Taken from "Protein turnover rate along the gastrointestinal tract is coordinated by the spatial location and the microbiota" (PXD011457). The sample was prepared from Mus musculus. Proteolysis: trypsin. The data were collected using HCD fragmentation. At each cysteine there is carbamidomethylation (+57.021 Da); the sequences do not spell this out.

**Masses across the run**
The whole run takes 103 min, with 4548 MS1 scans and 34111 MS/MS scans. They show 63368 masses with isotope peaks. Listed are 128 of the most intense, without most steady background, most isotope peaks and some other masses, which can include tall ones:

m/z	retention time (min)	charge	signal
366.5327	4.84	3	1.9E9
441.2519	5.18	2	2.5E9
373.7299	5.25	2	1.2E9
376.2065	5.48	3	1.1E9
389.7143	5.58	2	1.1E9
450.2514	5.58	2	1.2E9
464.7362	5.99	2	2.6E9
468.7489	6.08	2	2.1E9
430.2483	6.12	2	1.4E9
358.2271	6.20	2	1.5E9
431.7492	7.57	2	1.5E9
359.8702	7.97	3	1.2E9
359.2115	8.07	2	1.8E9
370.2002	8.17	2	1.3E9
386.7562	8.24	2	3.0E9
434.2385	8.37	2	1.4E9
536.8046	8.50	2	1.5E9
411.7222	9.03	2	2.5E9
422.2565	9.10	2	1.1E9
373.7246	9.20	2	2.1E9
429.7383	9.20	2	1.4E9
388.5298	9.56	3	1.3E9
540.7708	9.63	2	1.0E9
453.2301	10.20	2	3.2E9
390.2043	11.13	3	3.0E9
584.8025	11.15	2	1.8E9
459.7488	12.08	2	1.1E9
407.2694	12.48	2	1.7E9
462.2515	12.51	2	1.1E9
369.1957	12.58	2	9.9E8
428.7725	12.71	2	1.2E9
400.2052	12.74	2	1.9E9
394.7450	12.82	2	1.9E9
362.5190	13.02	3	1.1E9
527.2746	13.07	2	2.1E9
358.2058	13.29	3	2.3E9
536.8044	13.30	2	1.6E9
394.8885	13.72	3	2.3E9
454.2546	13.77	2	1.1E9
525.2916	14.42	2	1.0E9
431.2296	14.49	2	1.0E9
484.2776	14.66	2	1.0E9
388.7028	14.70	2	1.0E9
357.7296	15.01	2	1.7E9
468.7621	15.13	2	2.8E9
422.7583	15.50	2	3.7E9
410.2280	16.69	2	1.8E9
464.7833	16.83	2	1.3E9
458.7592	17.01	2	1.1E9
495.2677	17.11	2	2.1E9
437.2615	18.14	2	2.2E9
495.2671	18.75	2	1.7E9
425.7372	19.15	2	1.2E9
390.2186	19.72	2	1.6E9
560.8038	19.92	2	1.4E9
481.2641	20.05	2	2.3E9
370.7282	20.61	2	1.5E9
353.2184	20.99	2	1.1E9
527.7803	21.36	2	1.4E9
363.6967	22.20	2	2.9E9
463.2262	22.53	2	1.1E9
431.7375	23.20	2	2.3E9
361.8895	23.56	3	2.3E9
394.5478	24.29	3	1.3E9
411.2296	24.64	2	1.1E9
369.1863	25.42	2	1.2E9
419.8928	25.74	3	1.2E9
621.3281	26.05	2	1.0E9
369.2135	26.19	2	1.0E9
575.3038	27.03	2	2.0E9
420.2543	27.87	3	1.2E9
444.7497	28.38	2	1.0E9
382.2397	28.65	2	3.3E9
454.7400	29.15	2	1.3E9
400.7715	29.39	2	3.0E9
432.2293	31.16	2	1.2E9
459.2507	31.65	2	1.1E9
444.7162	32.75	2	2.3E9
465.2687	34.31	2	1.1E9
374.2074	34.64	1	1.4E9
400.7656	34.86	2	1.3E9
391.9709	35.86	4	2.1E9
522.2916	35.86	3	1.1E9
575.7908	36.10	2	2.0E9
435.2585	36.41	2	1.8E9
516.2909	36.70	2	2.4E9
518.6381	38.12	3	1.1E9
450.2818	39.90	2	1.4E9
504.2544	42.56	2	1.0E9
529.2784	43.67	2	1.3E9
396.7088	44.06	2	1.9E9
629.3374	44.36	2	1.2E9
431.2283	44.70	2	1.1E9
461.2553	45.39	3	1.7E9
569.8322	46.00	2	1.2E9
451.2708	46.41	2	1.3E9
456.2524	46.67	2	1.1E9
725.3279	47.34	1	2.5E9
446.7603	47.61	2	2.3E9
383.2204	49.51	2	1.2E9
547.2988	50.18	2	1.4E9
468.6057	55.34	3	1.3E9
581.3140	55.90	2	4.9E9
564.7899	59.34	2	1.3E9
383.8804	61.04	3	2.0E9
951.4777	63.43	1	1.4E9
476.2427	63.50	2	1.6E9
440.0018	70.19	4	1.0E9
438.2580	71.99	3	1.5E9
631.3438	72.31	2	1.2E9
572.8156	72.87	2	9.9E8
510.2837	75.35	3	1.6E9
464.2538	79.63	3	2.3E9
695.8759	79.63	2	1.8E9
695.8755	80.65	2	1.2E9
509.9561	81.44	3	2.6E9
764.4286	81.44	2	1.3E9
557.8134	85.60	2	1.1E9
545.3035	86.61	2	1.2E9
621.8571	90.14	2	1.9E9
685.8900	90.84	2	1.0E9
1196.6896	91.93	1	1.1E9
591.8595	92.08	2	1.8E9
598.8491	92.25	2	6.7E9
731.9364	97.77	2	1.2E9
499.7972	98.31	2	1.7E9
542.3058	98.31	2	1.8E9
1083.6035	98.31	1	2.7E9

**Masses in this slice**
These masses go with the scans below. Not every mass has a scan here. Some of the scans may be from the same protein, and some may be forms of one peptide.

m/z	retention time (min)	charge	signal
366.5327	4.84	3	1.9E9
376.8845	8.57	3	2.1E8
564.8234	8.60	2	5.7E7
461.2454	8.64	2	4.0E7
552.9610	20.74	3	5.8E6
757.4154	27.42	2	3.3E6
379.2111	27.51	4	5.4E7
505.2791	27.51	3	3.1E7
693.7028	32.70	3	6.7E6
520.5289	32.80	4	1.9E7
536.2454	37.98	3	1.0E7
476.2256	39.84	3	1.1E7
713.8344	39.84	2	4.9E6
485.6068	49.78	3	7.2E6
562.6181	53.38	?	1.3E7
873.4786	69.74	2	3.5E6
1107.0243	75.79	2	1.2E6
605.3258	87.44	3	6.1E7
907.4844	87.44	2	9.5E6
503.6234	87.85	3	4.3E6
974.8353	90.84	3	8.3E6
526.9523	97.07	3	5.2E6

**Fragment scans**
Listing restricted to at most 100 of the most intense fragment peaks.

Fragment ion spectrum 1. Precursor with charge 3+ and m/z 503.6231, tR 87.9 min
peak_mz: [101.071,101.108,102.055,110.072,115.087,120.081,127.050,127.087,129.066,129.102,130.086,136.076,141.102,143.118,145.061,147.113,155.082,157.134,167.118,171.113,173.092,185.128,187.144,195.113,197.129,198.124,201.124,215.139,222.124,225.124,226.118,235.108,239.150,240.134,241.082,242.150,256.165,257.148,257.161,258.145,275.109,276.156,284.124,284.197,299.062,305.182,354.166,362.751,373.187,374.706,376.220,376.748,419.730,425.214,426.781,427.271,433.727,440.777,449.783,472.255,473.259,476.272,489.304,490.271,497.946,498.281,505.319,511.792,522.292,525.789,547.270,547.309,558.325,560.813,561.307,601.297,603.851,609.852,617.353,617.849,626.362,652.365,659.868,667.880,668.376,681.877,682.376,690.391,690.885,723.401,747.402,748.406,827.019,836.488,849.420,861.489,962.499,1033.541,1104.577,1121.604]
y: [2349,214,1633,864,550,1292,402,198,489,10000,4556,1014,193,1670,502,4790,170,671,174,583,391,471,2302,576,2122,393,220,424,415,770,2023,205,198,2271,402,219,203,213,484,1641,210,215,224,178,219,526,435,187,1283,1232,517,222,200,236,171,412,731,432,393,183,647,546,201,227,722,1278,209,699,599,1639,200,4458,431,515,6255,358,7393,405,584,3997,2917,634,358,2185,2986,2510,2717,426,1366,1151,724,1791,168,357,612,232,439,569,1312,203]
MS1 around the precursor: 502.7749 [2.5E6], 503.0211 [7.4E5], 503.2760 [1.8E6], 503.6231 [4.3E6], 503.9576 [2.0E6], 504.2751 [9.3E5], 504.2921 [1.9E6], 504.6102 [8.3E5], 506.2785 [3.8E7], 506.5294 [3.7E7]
Ranking:
1. [Gln->pyro-Glu]-QLEEARRLAALQK (very strong)
From: Cell division cycle 5-like protein (Cdc5l, Q6A068)
Explained peaks:
* 147.113 = y1
* 225.124 = b2
* 354.166 = b3
* 433.727 = b7++
* 490.271 = b8++
* 525.789 = b9++
* 1121.604 = b10
* 561.307 = b10++
* 617.849 = b11++
* 681.877 = b12++
* 129.102 = y1-H2O
* 130.086 = y1-NH3
* 257.161 = y2-H2O
* 258.145 = y2-NH3
* 505.319 = y9-NH3++
* 849.420 = b7-NH3
* 425.214 = b7-NH3++
* 962.499 = b8-NH3
* 1033.541 = b9-NH3
* 1104.577 = b10-NH3
* 197.129 = a2
* 497.946 = precursor-NH3+++
* 256.165 = LAA internal
* 101.071 = Q immonium
* 101.108 = K immonium
* 102.055 = E immonium
* 498.281 = precursor-NH3+++ M+1
* 682.376 = b12++ M+1

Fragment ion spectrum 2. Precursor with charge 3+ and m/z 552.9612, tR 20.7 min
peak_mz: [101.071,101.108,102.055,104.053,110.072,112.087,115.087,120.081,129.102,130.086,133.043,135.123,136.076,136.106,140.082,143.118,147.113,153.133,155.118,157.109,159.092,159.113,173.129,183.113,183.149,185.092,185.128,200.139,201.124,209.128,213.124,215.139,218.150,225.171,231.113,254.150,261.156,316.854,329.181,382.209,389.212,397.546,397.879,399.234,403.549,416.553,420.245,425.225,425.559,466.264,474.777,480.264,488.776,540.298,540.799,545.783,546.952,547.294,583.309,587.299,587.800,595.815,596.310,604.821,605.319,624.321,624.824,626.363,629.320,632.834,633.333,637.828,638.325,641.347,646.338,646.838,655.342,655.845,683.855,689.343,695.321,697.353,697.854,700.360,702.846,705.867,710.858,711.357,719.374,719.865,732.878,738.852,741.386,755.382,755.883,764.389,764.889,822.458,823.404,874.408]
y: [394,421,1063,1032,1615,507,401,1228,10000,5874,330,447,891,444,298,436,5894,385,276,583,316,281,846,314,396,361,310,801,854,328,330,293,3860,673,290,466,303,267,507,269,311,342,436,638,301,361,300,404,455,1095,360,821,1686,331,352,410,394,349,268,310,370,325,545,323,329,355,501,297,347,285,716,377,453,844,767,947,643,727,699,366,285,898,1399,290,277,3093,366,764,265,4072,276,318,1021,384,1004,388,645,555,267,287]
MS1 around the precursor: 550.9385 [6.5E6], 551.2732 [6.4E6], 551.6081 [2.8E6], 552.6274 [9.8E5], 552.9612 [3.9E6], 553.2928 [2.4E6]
Ranking:
1. RLEINRGHMTTEAK picked at isotope +1 (very strong)
From: Cell division cycle 5-like protein (Cdc5l, Q6A068)
Explained peaks:
* 147.113 = y1
* 218.150 = y2
* 874.408 = y8
* 629.320 = y11++
* 399.234 = b3
* 626.363 = b5
* 420.245 = b7++
* 488.776 = b8++
* 604.821 = b10++
* 655.342 = b11++
* 719.865 = b12++
* 755.382 = b13++
* 129.102 = y1-H2O
* 130.086 = y1-NH3
* 200.139 = y2-H2O
* 201.124 = y2-NH3
* 329.181 = y3-H2O
* 741.386 = y13-H2O++
* 382.209 = b3-NH3
* 822.458 = b7-NH3
* 480.264 = b8-NH3++
* 545.783 = b9-NH3++
* 595.815 = b10-H2O++
* 596.310 = b10-NH3++
* 646.338 = b11-H2O++
* 710.858 = b12-H2O++
* 711.357 = b12-NH3++
* 546.952 = precursor-NH3+++
* 101.108 = K immonium
* 102.055 = E immonium
* 104.053 = M immonium
* 110.072 = H immonium
* 112.087 = R-NH3 immonium
* 605.319 = b10++ M+1
* 646.838 = b11-H2O++ M+1
* 655.845 = b11++ M+1
* 755.883 = b13++ M+1

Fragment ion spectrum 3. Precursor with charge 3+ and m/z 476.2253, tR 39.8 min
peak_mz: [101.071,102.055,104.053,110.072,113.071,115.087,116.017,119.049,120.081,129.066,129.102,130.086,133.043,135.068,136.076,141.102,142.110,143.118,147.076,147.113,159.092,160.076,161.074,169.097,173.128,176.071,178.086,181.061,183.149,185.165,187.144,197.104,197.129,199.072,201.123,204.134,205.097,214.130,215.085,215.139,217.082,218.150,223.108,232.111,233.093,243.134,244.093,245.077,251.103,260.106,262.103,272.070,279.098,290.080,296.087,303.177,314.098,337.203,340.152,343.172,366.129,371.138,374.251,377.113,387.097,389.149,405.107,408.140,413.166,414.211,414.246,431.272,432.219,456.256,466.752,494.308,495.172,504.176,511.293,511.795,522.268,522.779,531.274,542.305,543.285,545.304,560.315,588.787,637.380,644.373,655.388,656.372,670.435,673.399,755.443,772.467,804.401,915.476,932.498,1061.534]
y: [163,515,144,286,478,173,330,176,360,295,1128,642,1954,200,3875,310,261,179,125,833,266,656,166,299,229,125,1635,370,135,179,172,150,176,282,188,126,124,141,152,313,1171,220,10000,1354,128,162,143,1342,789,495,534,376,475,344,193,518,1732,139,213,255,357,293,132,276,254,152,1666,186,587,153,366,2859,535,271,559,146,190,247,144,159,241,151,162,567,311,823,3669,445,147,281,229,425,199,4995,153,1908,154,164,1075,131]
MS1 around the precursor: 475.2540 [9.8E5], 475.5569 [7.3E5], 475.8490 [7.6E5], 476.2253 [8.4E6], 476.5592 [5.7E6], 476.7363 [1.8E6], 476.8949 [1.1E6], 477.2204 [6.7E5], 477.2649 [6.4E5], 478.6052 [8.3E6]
Ranking:
1. SYDECVLEGRAK (very strong)
From: Cation-independent mannose-6-phosphate receptor (Igf2r, Q07113)
Explained peaks:
* 147.113 = y1
* 218.150 = y2
* 374.251 = y3
* 431.272 = y4
* 560.315 = y5
* 673.399 = y6
* 337.203 = y6++
* 772.467 = y7
* 932.498 = y8
* 466.752 = y8++
* 1061.534 = y9
* 531.274 = y9++
* 588.787 = y10++
* 251.103 = b2
* 366.129 = b3
* 495.172 = b4
* 129.102 = y1-H2O
* 130.086 = y1-NH3
* 201.123 = y2-NH3
* 414.246 = y4-NH3
* 542.305 = y5-H2O
* 543.285 = y5-NH3
* 655.388 = y6-H2O
* 656.372 = y6-NH3
* 755.443 = y7-NH3
* 915.476 = y8-NH3
* 522.268 = y9-H2O++
* 233.093 = b2-H2O
* 223.108 = a2
* 214.130 = GR internal
* 215.139 = LE-CO internal
* 217.082 = DE-CO internal
* 232.111 = CV-CO internal
* 243.134 = LE internal
* 245.077 = DE internal
* 260.106 = CV internal
* 272.070 = EC-H2O internal
* 279.098 = YD internal
* 290.080 = EC internal
* 343.172 = EGR internal
* 371.138 = ECV-H2O internal
* 387.097 = DEC-H2O internal
* 389.149 = ECV internal
* 405.107 = DEC internal
* 408.140 = YDE internal
* 414.211 = EGRA internal
* 456.256 = LEGR internal
* 504.176 = DECV internal
* 102.055 = E immonium
* 133.043 = C(cam) immonium
* 136.076 = Y immonium

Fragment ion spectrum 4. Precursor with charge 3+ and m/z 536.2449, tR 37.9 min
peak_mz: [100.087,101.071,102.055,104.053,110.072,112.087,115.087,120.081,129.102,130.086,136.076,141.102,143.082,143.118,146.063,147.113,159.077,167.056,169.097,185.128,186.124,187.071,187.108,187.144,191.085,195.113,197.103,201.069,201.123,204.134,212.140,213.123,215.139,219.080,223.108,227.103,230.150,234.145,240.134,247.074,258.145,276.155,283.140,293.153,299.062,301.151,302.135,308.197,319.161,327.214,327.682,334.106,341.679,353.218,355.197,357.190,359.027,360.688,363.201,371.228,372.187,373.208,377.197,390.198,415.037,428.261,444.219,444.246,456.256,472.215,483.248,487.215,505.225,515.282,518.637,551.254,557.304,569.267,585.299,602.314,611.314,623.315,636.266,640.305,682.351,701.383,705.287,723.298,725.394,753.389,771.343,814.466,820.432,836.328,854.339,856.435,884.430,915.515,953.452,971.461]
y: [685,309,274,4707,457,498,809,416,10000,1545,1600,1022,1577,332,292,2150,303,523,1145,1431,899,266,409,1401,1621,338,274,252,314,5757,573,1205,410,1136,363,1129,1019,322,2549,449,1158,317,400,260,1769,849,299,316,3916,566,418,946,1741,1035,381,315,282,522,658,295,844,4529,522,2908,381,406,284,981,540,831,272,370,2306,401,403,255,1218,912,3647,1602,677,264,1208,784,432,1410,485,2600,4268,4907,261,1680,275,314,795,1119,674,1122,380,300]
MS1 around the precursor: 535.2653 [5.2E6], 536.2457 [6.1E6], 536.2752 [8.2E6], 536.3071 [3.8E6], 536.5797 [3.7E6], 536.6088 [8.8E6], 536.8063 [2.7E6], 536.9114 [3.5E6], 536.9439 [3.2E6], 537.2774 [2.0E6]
Ranking:
1. LGREEPAMSMDAN[Deamidated]GK (very strong)
From: Coatomer subunit beta' (Copb2, O55029)
Explained peaks:
* 147.113 = y1
* 204.134 = y2
* 319.161 = y3
* 390.198 = y4
* 505.225 = y5
* 636.266 = y6
* 723.298 = y7
* 854.339 = y8
* 327.214 = b3
* 456.256 = b4
* 585.299 = b5
* 293.153 = b5++
* 682.351 = b6
* 341.679 = b6++
* 753.389 = b7
* 377.197 = b7++
* 884.430 = b8
* 971.461 = b9
* 129.102 = y1-H2O
* 130.086 = y1-NH3
* 186.124 = y2-H2O
* 187.108 = y2-NH3
* 301.151 = y3-H2O
* 302.135 = y3-NH3
* 372.187 = y4-H2O
* 487.215 = y5-H2O
* 705.287 = y7-H2O
* 836.328 = y8-H2O
* 953.452 = b9-H2O
* 143.118 = a2
* 428.261 = a4
* 557.304 = a5
* 725.394 = a7
* 856.435 = a8
* 334.106 = SMD internal
* 472.215 = GREE internal
* 102.055 = E immonium
* 104.053 = M immonium
* 112.087 = R-NH3 immonium

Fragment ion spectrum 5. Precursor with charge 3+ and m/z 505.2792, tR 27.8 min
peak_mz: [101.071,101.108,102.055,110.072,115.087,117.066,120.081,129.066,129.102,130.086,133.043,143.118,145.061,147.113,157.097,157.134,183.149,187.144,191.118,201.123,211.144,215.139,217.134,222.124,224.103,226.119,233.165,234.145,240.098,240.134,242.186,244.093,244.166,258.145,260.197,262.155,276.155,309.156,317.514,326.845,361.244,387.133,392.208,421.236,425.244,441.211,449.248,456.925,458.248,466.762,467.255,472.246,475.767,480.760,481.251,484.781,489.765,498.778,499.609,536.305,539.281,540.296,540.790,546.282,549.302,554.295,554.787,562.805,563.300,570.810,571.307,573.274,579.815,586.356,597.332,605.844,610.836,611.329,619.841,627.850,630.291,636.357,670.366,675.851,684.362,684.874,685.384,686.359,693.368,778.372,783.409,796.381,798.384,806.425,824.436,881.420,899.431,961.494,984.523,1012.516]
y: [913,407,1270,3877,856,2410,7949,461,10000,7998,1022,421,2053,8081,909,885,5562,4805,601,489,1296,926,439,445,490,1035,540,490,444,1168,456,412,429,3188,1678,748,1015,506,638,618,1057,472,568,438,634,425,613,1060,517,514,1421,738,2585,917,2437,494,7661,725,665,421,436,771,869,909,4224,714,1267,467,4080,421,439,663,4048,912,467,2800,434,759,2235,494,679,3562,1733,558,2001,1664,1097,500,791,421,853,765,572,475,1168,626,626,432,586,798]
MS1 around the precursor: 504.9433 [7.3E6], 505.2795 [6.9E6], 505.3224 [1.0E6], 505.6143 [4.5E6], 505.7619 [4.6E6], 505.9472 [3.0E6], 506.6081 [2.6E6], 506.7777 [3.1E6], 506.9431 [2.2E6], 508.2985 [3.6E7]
Ranking:
1. EQRTRVAHFLEK (strong)
From: Coatomer subunit beta' (Copb2, O55029)
Explained peaks:
* 147.113 = y1
* 276.155 = y2
* 536.305 = y4
* 421.236 = b7++
* 489.765 = b8++
* 563.300 = b9++
* 619.841 = b10++
* 684.362 = b11++
* 129.102 = y1-H2O
* 130.086 = y1-NH3
* 258.145 = y2-H2O
* 240.098 = b2-H2O
* 824.436 = b7-NH3
* 961.494 = b8-NH3
* 480.760 = b8-H2O++
* 481.251 = b8-NH3++
* 554.295 = b9-H2O++
* 554.787 = b9-NH3++
* 610.836 = b10-H2O++
* 611.329 = b10-NH3++
* 675.851 = b11-NH3++
* 102.055 = a1
* 499.609 = precursor-NH3+++
* 101.071 = Q immonium
* 101.108 = K immonium
* 110.072 = H immonium
* 120.081 = F immonium

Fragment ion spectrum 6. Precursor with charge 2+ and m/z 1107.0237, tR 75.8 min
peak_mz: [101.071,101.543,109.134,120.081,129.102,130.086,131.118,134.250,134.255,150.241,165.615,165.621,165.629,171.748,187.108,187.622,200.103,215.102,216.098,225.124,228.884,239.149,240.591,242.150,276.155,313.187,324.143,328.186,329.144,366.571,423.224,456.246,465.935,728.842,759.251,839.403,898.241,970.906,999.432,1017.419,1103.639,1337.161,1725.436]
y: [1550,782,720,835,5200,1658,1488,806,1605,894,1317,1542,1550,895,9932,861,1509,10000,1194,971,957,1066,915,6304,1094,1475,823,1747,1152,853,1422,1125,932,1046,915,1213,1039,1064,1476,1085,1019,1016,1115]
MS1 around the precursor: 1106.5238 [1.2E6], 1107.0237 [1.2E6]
Ranking:
1. DVLQAETSQQLCCQKFEK picked at isotope +1 (strong)
From: Sorting nexin-6 (Snx6, Q6P8X1)
Explained peaks:
* 276.155 = y2
* 423.224 = y3
* 839.403 = y6
* 999.432 = y7
* 215.102 = b2
* 328.186 = b3
* 456.246 = b4
* 129.102 = y1-H2O
* 130.086 = y1-NH3
* 187.108 = a2
* 200.103 = QA internal
* 216.098 = SQ internal
* 242.150 = LQ internal
* 313.187 = LQA internal
* 329.144 = QAE internal
* 101.071 = Q immonium
* 120.081 = F immonium

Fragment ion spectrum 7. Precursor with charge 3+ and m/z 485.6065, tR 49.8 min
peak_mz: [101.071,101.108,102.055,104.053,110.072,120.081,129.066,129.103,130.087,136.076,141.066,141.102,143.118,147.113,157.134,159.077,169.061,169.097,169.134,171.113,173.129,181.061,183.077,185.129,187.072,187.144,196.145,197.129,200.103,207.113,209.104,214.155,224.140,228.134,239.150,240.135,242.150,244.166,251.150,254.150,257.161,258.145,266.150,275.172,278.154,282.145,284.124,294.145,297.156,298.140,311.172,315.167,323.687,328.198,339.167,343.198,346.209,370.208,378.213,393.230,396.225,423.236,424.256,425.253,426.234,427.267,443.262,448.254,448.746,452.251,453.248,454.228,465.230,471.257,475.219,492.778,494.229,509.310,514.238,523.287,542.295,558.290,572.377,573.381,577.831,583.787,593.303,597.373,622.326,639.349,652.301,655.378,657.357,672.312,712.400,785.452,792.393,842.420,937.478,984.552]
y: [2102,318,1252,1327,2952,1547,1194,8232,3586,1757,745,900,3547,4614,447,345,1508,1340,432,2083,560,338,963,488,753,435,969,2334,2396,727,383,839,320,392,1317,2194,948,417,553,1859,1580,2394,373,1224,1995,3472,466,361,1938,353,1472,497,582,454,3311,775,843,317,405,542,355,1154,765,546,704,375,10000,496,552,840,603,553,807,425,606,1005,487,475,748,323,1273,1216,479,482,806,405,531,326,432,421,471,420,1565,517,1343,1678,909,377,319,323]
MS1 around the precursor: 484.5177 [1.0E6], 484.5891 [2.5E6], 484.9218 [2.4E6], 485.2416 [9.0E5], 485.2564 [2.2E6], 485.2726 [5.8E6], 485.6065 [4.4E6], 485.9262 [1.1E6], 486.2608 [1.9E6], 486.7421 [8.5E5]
Ranking:
1. EGLGLAQKVDPAQK picked at isotope +1 (very strong)
From: CCR4-NOT transcription complex subunit 3 (Cnot3, Q8K0V4)
Explained peaks:
* 147.113 = y1
* 275.172 = y2
* 346.209 = y3
* 443.262 = y4
* 558.290 = y5
* 657.357 = y6
* 785.452 = y7
* 393.230 = y7++
* 984.552 = y9
* 492.778 = y9++
* 577.831 = y11++
* 187.072 = b2
* 129.103 = y1-H2O
* 130.087 = y1-NH3
* 257.161 = y2-H2O
* 258.145 = y2-NH3
* 328.198 = y3-H2O
* 425.253 = y4-H2O
* 426.234 = y4-NH3
* 639.349 = y6-H2O
* 448.254 = y8-H2O++
* 448.746 = y8-NH3++
* 169.061 = b2-H2O
* 282.145 = b3-H2O
* 339.167 = b4-H2O
* 452.251 = b5-H2O
* 523.287 = b6-H2O
* 102.055 = a1
* 159.077 = a2
* 228.134 = GLG internal
* 242.150 = GLA internal
* 284.124 = DPA internal
* 297.156 = PAQ internal
* 343.198 = KVD internal
* 370.208 = GLAQ internal
* 427.267 = AQKV internal
* 471.257 = QKVD internal
* 101.071 = Q immonium
* 101.108 = K immonium

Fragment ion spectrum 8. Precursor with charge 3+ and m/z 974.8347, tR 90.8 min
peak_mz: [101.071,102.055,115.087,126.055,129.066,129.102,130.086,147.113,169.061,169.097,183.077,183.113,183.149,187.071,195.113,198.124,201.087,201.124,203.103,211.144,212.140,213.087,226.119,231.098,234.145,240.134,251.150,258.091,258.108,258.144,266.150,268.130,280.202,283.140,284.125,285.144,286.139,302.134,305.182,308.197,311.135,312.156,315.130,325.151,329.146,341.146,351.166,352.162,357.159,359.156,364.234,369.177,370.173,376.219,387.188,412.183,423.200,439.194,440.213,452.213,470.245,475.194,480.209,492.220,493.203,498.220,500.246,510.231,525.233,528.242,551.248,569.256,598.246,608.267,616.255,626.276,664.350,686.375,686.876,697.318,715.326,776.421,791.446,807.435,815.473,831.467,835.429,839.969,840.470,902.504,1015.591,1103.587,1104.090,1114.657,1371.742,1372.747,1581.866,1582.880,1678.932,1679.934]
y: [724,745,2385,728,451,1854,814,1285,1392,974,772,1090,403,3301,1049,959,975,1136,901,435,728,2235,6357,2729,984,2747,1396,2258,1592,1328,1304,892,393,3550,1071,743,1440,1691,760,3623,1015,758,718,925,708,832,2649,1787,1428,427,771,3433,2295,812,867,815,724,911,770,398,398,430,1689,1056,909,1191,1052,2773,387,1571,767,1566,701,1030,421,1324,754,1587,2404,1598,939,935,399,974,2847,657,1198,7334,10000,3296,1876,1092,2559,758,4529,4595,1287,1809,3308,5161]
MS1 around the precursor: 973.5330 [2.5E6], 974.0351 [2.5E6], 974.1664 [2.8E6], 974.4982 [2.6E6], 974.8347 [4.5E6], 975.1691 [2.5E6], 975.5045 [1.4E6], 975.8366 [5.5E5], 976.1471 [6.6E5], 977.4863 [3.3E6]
Ranking:
1. EGVTEAGAPQGSSAPPLPCVLSPSRVAASK picked at isotope +2 (very strong)
From: Arfaptin-1 (Arfip1, G5E8V9)
Explained peaks:
* 147.113 = y1
* 234.145 = y2
* 305.182 = y3
* 376.219 = y4
* 815.473 = y8
* 902.504 = y9
* 1015.591 = y10
* 1114.657 = y11
* 1371.742 = y13
* 686.375 = y13++
* 1581.866 = y15
* 791.446 = y15++
* 1678.932 = y16
* 839.969 = y16++
* 1103.587 = y22++
* 187.071 = b2
* 286.139 = b3
* 387.188 = b4
* 715.326 = b8
* 129.102 = y1-H2O
* 130.086 = y1-NH3
* 169.061 = b2-H2O
* 268.130 = b3-H2O
* 369.177 = b4-H2O
* 498.220 = b5-H2O
* 569.256 = b6-H2O
* 626.276 = b7-H2O
* 697.318 = b8-H2O
* 102.055 = a1
* 258.144 = a3
* 226.119 = GAP internal
* 258.108 = EAG internal
* 266.150 = APP internal
* 283.140 = PQG internal
* 284.125 = TEA-H2O internal
* 302.134 = TEA internal
* 308.197 = PPL internal
* 329.146 = EAGA internal
* 357.159 = PCV internal
* 359.156 = TEAG internal
* 370.173 = PQGS internal
* 470.245 = LPCV internal
* 528.242 = PQGSSA internal
* 664.350 = PPLPCV internal
* 101.071 = Q immonium
* 686.876 = y13++ M+1
* 840.470 = y16++ M+1
* 1104.090 = y22++ M+1
* 1372.747 = y13 M+1
* 1582.880 = y15 M+1
* 1679.934 = y16 M+1

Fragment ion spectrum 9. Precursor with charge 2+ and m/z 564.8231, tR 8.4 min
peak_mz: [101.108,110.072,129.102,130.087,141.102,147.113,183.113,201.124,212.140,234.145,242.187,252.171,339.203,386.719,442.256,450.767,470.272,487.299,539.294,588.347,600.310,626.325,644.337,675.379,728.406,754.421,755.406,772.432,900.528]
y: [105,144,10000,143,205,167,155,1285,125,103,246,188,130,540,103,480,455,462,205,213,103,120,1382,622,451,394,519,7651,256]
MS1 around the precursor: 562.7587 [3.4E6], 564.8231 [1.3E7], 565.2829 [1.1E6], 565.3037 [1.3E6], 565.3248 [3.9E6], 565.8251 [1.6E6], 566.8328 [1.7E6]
Ranking:
1. DLKPSTPRSK (very strong)
From: Nucleophosmin (Npm1, Q61937)
Explained peaks:
* 147.113 = y1
* 234.145 = y2
* 487.299 = y4
* 588.347 = y5
* 675.379 = y6
* 772.432 = y7
* 386.719 = y7++
* 900.528 = y8
* 450.767 = y8++
* 129.102 = y1-H2O
* 130.087 = y1-NH3
* 470.272 = y4-NH3
* 754.421 = y7-H2O
* 755.406 = y7-NH3
* 442.256 = y8-NH3++
* 339.203 = b3-H2O
* 201.124 = a2
* 242.187 = LK internal
* 539.294 = PSTPR internal
* 626.325 = PSTPRS internal
* 101.108 = K immonium

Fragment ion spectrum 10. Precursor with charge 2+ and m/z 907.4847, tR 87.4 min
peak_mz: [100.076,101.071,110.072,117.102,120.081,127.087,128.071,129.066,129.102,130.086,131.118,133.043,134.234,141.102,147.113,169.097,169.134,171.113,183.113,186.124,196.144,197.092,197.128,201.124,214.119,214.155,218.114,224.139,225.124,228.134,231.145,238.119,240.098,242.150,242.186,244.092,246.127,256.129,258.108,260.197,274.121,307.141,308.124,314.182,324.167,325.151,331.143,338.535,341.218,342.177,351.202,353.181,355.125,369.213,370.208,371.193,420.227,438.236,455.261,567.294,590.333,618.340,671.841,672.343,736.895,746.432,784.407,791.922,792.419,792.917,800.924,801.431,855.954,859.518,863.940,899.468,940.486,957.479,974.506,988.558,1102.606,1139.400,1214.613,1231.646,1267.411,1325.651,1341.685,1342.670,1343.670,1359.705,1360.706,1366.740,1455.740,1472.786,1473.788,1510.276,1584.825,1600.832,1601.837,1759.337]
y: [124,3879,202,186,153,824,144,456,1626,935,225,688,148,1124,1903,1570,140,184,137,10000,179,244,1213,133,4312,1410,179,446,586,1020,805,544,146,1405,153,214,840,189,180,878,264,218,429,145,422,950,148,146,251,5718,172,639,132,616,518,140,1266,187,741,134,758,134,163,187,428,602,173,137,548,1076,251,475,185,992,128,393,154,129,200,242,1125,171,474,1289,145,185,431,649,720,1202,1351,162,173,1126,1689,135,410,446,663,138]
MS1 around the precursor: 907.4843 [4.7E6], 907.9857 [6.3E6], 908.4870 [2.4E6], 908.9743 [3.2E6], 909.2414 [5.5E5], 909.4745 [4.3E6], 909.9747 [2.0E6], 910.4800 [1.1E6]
Ranking:
1. NVQLQENEIRGLCLK (very strong)
From: Isoform 2 of Serine/threonine-protein phosphatase PP1-gamma catalytic subunit (Ppp1cc, P63087-2) (or a close relative)
Explained peaks:
* 147.113 = y1
* 260.197 = y2
* 420.227 = y3
* 590.333 = y5
* 746.432 = y6
* 859.518 = y7
* 988.558 = y8
* 1102.606 = y9
* 1231.646 = y10
* 1359.705 = y11
* 1472.786 = y12
* 736.895 = y12++
* 1600.832 = y13
* 800.924 = y13++
* 214.119 = b2
* 342.177 = b3
* 455.261 = b4
* 129.102 = y1-H2O
* 130.086 = y1-NH3
* 242.186 = y2-H2O
* 1214.613 = y10-NH3
* 1341.685 = y11-H2O
* 1342.670 = y11-NH3
* 671.841 = y11-NH3++
* 791.922 = y13-H2O++
* 792.419 = y13-NH3++
* 197.092 = b2-NH3
* 324.167 = b3-H2O
* 325.151 = b3-NH3
* 438.236 = b4-NH3
* 186.124 = a2
* 314.182 = a3
* 171.113 = GL internal
* 214.155 = QL-CO internal
* 228.134 = VQ internal
* 240.098 = QE-H2O internal
* 242.150 = QL internal
* 244.092 = EN internal
* 246.127 = LC-CO internal
* 258.108 = QE internal
* 274.121 = LC internal
* 331.143 = GLC internal
* 341.218 = VQL internal
* 353.181 = LQE-H2O internal
* 370.208 = QLQ internal
* 371.193 = LQE internal
* 101.071 = Q immonium
* 133.043 = C(cam) immonium
* 672.343 = y11-NH3++ M+1
* 801.431 = y13++ M+1
* 1343.670 = y11-NH3 M+1
* 1360.706 = y11 M+1
* 1473.788 = y12 M+1
* 1601.837 = y13 M+1

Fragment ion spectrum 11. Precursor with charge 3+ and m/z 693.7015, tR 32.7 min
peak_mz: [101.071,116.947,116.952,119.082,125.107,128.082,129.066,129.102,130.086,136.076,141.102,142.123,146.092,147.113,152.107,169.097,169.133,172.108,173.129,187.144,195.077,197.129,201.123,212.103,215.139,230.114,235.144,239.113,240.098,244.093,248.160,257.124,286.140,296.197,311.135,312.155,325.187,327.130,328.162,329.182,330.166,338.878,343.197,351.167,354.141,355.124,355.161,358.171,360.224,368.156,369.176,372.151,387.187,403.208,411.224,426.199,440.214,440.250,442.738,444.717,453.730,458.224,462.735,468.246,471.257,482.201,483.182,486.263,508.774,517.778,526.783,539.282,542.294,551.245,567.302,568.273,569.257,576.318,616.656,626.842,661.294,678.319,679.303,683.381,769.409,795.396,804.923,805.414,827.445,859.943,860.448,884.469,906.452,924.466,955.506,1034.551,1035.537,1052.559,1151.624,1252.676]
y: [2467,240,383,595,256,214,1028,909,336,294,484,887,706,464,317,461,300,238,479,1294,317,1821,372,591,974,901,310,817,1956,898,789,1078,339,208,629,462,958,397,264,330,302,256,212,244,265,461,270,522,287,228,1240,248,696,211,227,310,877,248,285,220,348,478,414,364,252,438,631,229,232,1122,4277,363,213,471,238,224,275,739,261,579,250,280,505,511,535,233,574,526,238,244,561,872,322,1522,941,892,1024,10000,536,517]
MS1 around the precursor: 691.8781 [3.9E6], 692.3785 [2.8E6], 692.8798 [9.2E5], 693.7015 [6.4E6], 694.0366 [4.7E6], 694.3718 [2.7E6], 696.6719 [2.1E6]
Ranking:
1. LTQQAGDLTVPAGGQRTHTK (very strong)
From: Arfaptin-1 (Arfip1, G5E8V9)
Explained peaks:
* 147.113 = y1
* 248.160 = y2
* 486.263 = y4
* 827.445 = y7
* 884.469 = y8
* 442.738 = y8++
* 955.506 = y9
* 1052.559 = y10
* 526.783 = y10++
* 1151.624 = y11
* 576.318 = y11++
* 626.842 = y12++
* 683.381 = y13++
* 769.409 = y15++
* 804.923 = y16++
* 215.139 = b2
* 343.197 = b3
* 471.257 = b4
* 542.294 = b5
* 129.102 = y1-H2O
* 130.086 = y1-NH3
* 1034.551 = y10-H2O
* 1035.537 = y10-NH3
* 517.778 = y10-H2O++
* 859.943 = y17-H2O++
* 860.448 = y17-NH3++
* 924.466 = y18-NH3++
* 197.129 = b2-H2O
* 325.187 = b3-H2O
* 187.144 = a2
* 129.066 = AG internal
* 141.102 = PA-CO internal
* 169.097 = PA internal
* 173.129 = TV-CO internal
* 201.123 = TV internal
* 212.103 = TQ-H2O internal
* 230.114 = TQ internal
* 239.113 = TH internal
* 244.093 = AGD internal
* 257.124 = QQ internal
* 286.140 = GDL internal
* 312.155 = DLT-H2O internal
* 328.162 = QQA internal
* 330.166 = DLT internal
* 358.171 = TQQ internal
* 372.151 = QAGD internal
* 387.187 = GDLT internal
* 567.302 = PAGGQR internal
* 101.071 = Q immonium

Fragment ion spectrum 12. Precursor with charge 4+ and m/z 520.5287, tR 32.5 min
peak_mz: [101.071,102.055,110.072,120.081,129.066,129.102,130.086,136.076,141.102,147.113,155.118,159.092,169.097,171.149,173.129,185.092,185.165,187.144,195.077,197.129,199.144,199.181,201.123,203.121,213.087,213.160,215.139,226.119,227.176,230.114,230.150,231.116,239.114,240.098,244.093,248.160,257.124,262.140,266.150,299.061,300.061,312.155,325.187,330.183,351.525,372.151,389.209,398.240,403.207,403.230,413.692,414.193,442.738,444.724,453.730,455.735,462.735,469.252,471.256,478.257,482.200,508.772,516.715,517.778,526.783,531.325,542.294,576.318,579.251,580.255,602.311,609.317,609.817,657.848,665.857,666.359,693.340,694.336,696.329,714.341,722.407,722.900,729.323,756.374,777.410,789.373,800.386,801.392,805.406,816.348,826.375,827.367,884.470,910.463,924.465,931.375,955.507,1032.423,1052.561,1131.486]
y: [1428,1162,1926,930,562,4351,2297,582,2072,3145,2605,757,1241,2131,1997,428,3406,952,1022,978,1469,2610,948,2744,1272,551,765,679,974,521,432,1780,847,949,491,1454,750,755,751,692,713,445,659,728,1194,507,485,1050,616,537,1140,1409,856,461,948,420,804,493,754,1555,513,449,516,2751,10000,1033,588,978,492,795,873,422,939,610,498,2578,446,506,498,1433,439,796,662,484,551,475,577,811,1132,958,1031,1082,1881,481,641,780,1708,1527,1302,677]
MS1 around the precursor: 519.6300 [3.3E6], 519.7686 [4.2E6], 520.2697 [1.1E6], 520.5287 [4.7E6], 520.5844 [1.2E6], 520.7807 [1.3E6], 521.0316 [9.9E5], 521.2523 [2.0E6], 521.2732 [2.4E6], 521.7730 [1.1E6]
The same neutral mass as scan 11, at another charge and at about the same time. The peaks in common include that scan's y1, y2, y8, y8++, y9, y10, y10++ and y11++.
Ranking:
1. LTQQAGDLTVPAGGQRTHTK (very strong)
From: Arfaptin-1 (Arfip1, G5E8V9)
Explained peaks:
* 147.113 = y1
* 248.160 = y2
* 884.470 = y8
* 442.738 = y8++
* 955.507 = y9
* 478.257 = y9++
* 1052.561 = y10
* 526.783 = y10++
* 351.525 = y10+++
* 576.318 = y11++
* 215.139 = b2
* 471.256 = b4
* 542.294 = b5
* 714.341 = b7
* 129.102 = y1-H2O
* 130.086 = y1-NH3
* 230.150 = y2-H2O
* 469.252 = y9-H2O++
* 517.778 = y10-H2O++
* 924.465 = y18-NH3++
* 197.129 = b2-H2O
* 325.187 = b3-H2O
* 696.329 = b7-H2O
* 910.463 = b9-H2O
* 187.144 = a2
* 226.119 = PAG internal
* 244.093 = AGD internal
* 257.124 = QAG internal
* 372.151 = QAGD internal
* 101.071 = Q immonium
* 110.072 = H immonium

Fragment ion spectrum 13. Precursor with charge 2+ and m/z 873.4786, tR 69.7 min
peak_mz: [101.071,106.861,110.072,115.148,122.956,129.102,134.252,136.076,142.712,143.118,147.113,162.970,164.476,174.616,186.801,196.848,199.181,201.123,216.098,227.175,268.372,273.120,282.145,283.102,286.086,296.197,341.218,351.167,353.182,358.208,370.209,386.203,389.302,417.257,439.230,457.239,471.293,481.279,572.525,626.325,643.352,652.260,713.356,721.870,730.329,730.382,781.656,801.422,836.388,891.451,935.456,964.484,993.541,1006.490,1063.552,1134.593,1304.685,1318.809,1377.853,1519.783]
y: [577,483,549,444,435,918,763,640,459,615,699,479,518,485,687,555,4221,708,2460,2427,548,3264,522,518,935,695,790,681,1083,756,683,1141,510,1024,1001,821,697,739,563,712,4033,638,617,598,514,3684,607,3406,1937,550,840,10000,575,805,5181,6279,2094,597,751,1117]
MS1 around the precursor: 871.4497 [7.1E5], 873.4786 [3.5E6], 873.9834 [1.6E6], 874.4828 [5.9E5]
Ranking:
1. LLSQGLAVYASPENRK (very strong)
From: Large ribosomal subunit protein bL9m (Mrpl9, Q99N94)
Explained peaks:
* 147.113 = y1
* 417.257 = y3
* 643.352 = y5
* 730.382 = y6
* 801.422 = y7
* 964.484 = y8
* 1063.552 = y9
* 1134.593 = y10
* 1304.685 = y12
* 1519.783 = y14
* 227.175 = b2
* 129.102 = y1-H2O
* 626.325 = y5-NH3
* 713.356 = y6-NH3
* 296.197 = b3-H2O
* 481.279 = b5-H2O
* 199.181 = a2
* 201.123 = LS internal
* 216.098 = SQ internal
* 273.120 = SQG internal
* 341.218 = GLAV internal
* 370.209 = QGLA internal
* 386.203 = LSQG internal
* 101.071 = Q immonium
* 136.076 = Y immonium

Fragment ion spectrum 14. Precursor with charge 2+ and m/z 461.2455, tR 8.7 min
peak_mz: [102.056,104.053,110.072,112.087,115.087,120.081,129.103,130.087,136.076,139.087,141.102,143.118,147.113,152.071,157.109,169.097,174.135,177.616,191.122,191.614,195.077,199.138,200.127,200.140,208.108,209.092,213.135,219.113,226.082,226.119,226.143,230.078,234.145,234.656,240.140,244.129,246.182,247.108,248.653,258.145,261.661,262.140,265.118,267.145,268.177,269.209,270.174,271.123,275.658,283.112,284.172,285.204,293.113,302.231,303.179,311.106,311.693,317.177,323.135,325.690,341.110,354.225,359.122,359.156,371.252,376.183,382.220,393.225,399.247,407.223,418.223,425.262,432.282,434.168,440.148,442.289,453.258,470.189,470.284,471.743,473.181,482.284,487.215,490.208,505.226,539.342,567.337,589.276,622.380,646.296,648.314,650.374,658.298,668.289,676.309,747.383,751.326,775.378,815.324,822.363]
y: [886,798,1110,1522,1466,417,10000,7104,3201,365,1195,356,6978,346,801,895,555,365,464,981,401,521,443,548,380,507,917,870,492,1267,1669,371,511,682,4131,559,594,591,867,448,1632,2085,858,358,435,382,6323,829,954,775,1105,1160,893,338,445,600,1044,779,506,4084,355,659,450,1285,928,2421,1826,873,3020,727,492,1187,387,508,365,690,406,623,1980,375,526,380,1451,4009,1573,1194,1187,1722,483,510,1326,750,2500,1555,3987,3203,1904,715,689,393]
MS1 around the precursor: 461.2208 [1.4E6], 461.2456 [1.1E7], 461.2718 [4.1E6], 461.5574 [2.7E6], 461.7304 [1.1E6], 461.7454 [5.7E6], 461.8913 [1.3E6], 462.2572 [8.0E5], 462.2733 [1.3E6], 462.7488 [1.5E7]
Ranking:
1. MRSDVSVK (very strong)
From: Arfaptin-1 (Arfip1, G5E8V9)
Explained peaks:
* 147.113 = y1
* 246.182 = y2
* 432.282 = y4
* 490.208 = b4
* 589.276 = b5
* 676.309 = b6
* 775.378 = b7
* 129.103 = y1-H2O
* 130.087 = y1-NH3
* 271.123 = b2-NH3
* 473.181 = b4-NH3
* 658.298 = b6-H2O
* 648.314 = a6
* 747.383 = a7
* 104.053 = M immonium
* 112.087 = R-NH3 immonium

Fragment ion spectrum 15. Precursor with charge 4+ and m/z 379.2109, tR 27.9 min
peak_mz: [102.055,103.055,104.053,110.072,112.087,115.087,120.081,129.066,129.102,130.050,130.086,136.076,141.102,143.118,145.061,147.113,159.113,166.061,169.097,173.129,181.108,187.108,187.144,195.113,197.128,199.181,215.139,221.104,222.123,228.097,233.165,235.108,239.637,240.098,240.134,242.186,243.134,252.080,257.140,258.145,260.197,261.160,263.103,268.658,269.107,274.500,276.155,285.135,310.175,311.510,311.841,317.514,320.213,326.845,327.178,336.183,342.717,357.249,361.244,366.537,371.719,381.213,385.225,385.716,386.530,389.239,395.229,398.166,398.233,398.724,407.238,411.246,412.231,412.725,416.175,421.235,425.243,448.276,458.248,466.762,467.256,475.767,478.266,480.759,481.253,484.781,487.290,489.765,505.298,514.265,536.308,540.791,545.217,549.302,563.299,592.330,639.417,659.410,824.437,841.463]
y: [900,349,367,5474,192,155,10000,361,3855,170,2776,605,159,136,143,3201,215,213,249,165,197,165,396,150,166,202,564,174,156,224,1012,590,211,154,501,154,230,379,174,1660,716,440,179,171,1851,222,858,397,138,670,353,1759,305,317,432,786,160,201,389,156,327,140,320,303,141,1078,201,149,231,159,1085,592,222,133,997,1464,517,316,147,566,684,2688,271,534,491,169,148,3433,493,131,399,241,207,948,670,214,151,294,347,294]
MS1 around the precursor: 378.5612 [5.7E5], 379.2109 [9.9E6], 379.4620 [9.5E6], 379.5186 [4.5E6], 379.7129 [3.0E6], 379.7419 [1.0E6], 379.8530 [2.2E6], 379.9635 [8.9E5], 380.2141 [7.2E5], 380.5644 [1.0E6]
The same neutral mass as scan 5, in a different charge state and at about the same time. Shared peaks include scan 5's b7++, b8++, b9++, y1, y2 and y4.
Ranking:
1. EQRTRVAHFLEK (very strong)
From: Coatomer subunit beta' (Copb2, O55029)
Explained peaks:
* 147.113 = y1
* 276.155 = y2
* 389.239 = y3
* 536.308 = y4
* 268.658 = y4++
* 336.183 = b5++
* 385.716 = b6++
* 841.463 = b7
* 421.235 = b7++
* 489.765 = b8++
* 326.845 = b8+++
* 563.299 = b9++
* 129.102 = y1-H2O
* 130.086 = y1-NH3
* 258.145 = y2-H2O
* 240.098 = b2-H2O
* 327.178 = b5-H2O++
* 824.437 = b7-NH3
* 412.231 = b7-H2O++
* 412.725 = b7-NH3++
* 480.759 = b8-H2O++
* 481.253 = b8-NH3++
* 102.055 = a1
* 215.139 = LE-CO internal
* 233.165 = FL-CO internal
* 243.134 = LE internal
* 257.140 = HF-CO internal
* 261.160 = FL internal
* 285.135 = HF internal
* 110.072 = H immonium
* 112.087 = R-NH3 immonium
* 120.081 = F immonium

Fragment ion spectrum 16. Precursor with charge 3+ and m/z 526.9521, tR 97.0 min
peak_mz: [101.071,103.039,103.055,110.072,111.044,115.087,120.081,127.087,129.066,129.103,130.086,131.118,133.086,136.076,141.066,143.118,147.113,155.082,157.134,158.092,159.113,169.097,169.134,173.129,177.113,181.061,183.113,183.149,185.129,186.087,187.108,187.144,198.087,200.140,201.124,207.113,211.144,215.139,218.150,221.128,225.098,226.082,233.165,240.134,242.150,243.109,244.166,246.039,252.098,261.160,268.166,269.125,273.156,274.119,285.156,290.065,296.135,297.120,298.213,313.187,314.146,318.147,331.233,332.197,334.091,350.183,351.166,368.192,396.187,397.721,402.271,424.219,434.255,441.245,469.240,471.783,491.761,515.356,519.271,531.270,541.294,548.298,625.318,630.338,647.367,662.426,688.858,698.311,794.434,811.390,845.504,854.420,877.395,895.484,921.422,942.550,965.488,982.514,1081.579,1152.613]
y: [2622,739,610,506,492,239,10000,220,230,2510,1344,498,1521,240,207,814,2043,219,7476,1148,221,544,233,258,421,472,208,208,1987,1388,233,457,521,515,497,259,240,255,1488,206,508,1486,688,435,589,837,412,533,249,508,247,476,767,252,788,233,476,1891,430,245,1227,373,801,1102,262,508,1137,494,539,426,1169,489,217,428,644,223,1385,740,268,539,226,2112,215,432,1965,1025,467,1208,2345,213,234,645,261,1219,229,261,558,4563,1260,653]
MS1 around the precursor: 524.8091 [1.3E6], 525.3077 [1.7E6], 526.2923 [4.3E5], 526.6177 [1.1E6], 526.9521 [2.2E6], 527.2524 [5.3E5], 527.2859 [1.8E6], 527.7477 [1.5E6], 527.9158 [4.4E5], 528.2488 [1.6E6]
Ranking:
1. ALQNAVSTFVNRMK (very strong)
From: Hepatocyte growth factor-regulated tyrosine kinase substrate (Hgs, Q99LI8)
Explained peaks:
* 147.113 = y1
* 434.255 = y3
* 548.298 = y4
* 647.367 = y5
* 794.434 = y6
* 397.721 = y6++
* 895.484 = y7
* 982.514 = y8
* 491.761 = y8++
* 1081.579 = y9
* 541.294 = y9++
* 1152.613 = y10
* 185.129 = b2
* 313.187 = b3
* 129.103 = y1-H2O
* 130.086 = y1-NH3
* 531.270 = y4-NH3
* 630.338 = y5-NH3
* 965.488 = y8-NH3
* 625.318 = y11-NH3++
* 688.858 = y12-H2O++
* 157.134 = a2
* 158.092 = NA-CO internal
* 159.113 = VS-CO internal
* 169.097 = VS-H2O internal
* 186.087 = NA internal
* 187.108 = VS internal
* 242.150 = LQ internal
* 243.109 = QN internal
* 285.156 = NAV internal
* 314.146 = QNA internal
* 101.071 = Q immonium
* 120.081 = F immonium

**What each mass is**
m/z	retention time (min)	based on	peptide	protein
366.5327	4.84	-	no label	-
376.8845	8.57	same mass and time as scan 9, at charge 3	DLKPSTPRSK	Npm1
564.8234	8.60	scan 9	DLKPSTPRSK	Npm1
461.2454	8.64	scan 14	MRSDVSVK	Arfip1
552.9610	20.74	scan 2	RLEINRGHMTTEAK picked at isotope +1	Cdc5l
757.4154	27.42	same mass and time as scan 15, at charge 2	EQRTRVAHFLEK	Copb2
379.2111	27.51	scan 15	EQRTRVAHFLEK	Copb2
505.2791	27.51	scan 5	EQRTRVAHFLEK	Copb2
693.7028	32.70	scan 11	LTQQAGDLTVPAGGQRTHTK	Arfip1
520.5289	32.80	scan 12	LTQQAGDLTVPAGGQRTHTK	Arfip1
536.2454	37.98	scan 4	LGREEPAMSMDAN[Deamidated]GK	Copb2
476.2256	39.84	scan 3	SYDECVLEGRAK	Igf2r
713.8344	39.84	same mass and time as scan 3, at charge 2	SYDECVLEGRAK	Igf2r
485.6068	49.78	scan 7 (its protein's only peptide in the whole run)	EGLGLAQKVDPAQK picked at isotope +1	Cnot3 (rests on one peptide)
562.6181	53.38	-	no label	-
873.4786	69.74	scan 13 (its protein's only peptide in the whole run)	LLSQGLAVYASPENRK	Mrpl9 (rests on one peptide)
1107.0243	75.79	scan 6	DVLQAETSQQLCCQKFEK picked at isotope +1	Snx6
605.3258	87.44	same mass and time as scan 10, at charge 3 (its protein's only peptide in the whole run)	NVQLQENEIRGLCLK	Ppp1cc (or a close relative) (rests on one peptide)
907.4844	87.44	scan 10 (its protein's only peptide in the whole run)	NVQLQENEIRGLCLK	Ppp1cc (or a close relative) (rests on one peptide)
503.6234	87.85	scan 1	[Gln->pyro-Glu]-QLEEARRLAALQK	Cdc5l
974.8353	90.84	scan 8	EGVTEAGAPQGSSAPPLPCVLSPSRVAASK picked at isotope +2	Arfip1
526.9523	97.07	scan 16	ALQNAVSTFVNRMK	Hgs

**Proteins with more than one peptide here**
- Scans 1 and 2: 2 peptides of Cell division cycle 5-like protein (Cdc5l, Q6A068). These scans cover residues 175-187 and 695-708 of its 802 residues.
- Scans 4, 5 and 15: 2 peptides of Coatomer subunit beta' (Copb2, O55029). These scans cover residues 299-313 and 616-627 of its 905 residues.
- Scans 8, 11, 12 and 14: 3 peptides of Arfaptin-1 (Arfip1, G5E8V9). These scans cover residues 58-107 and 307-314 of its 373 residues.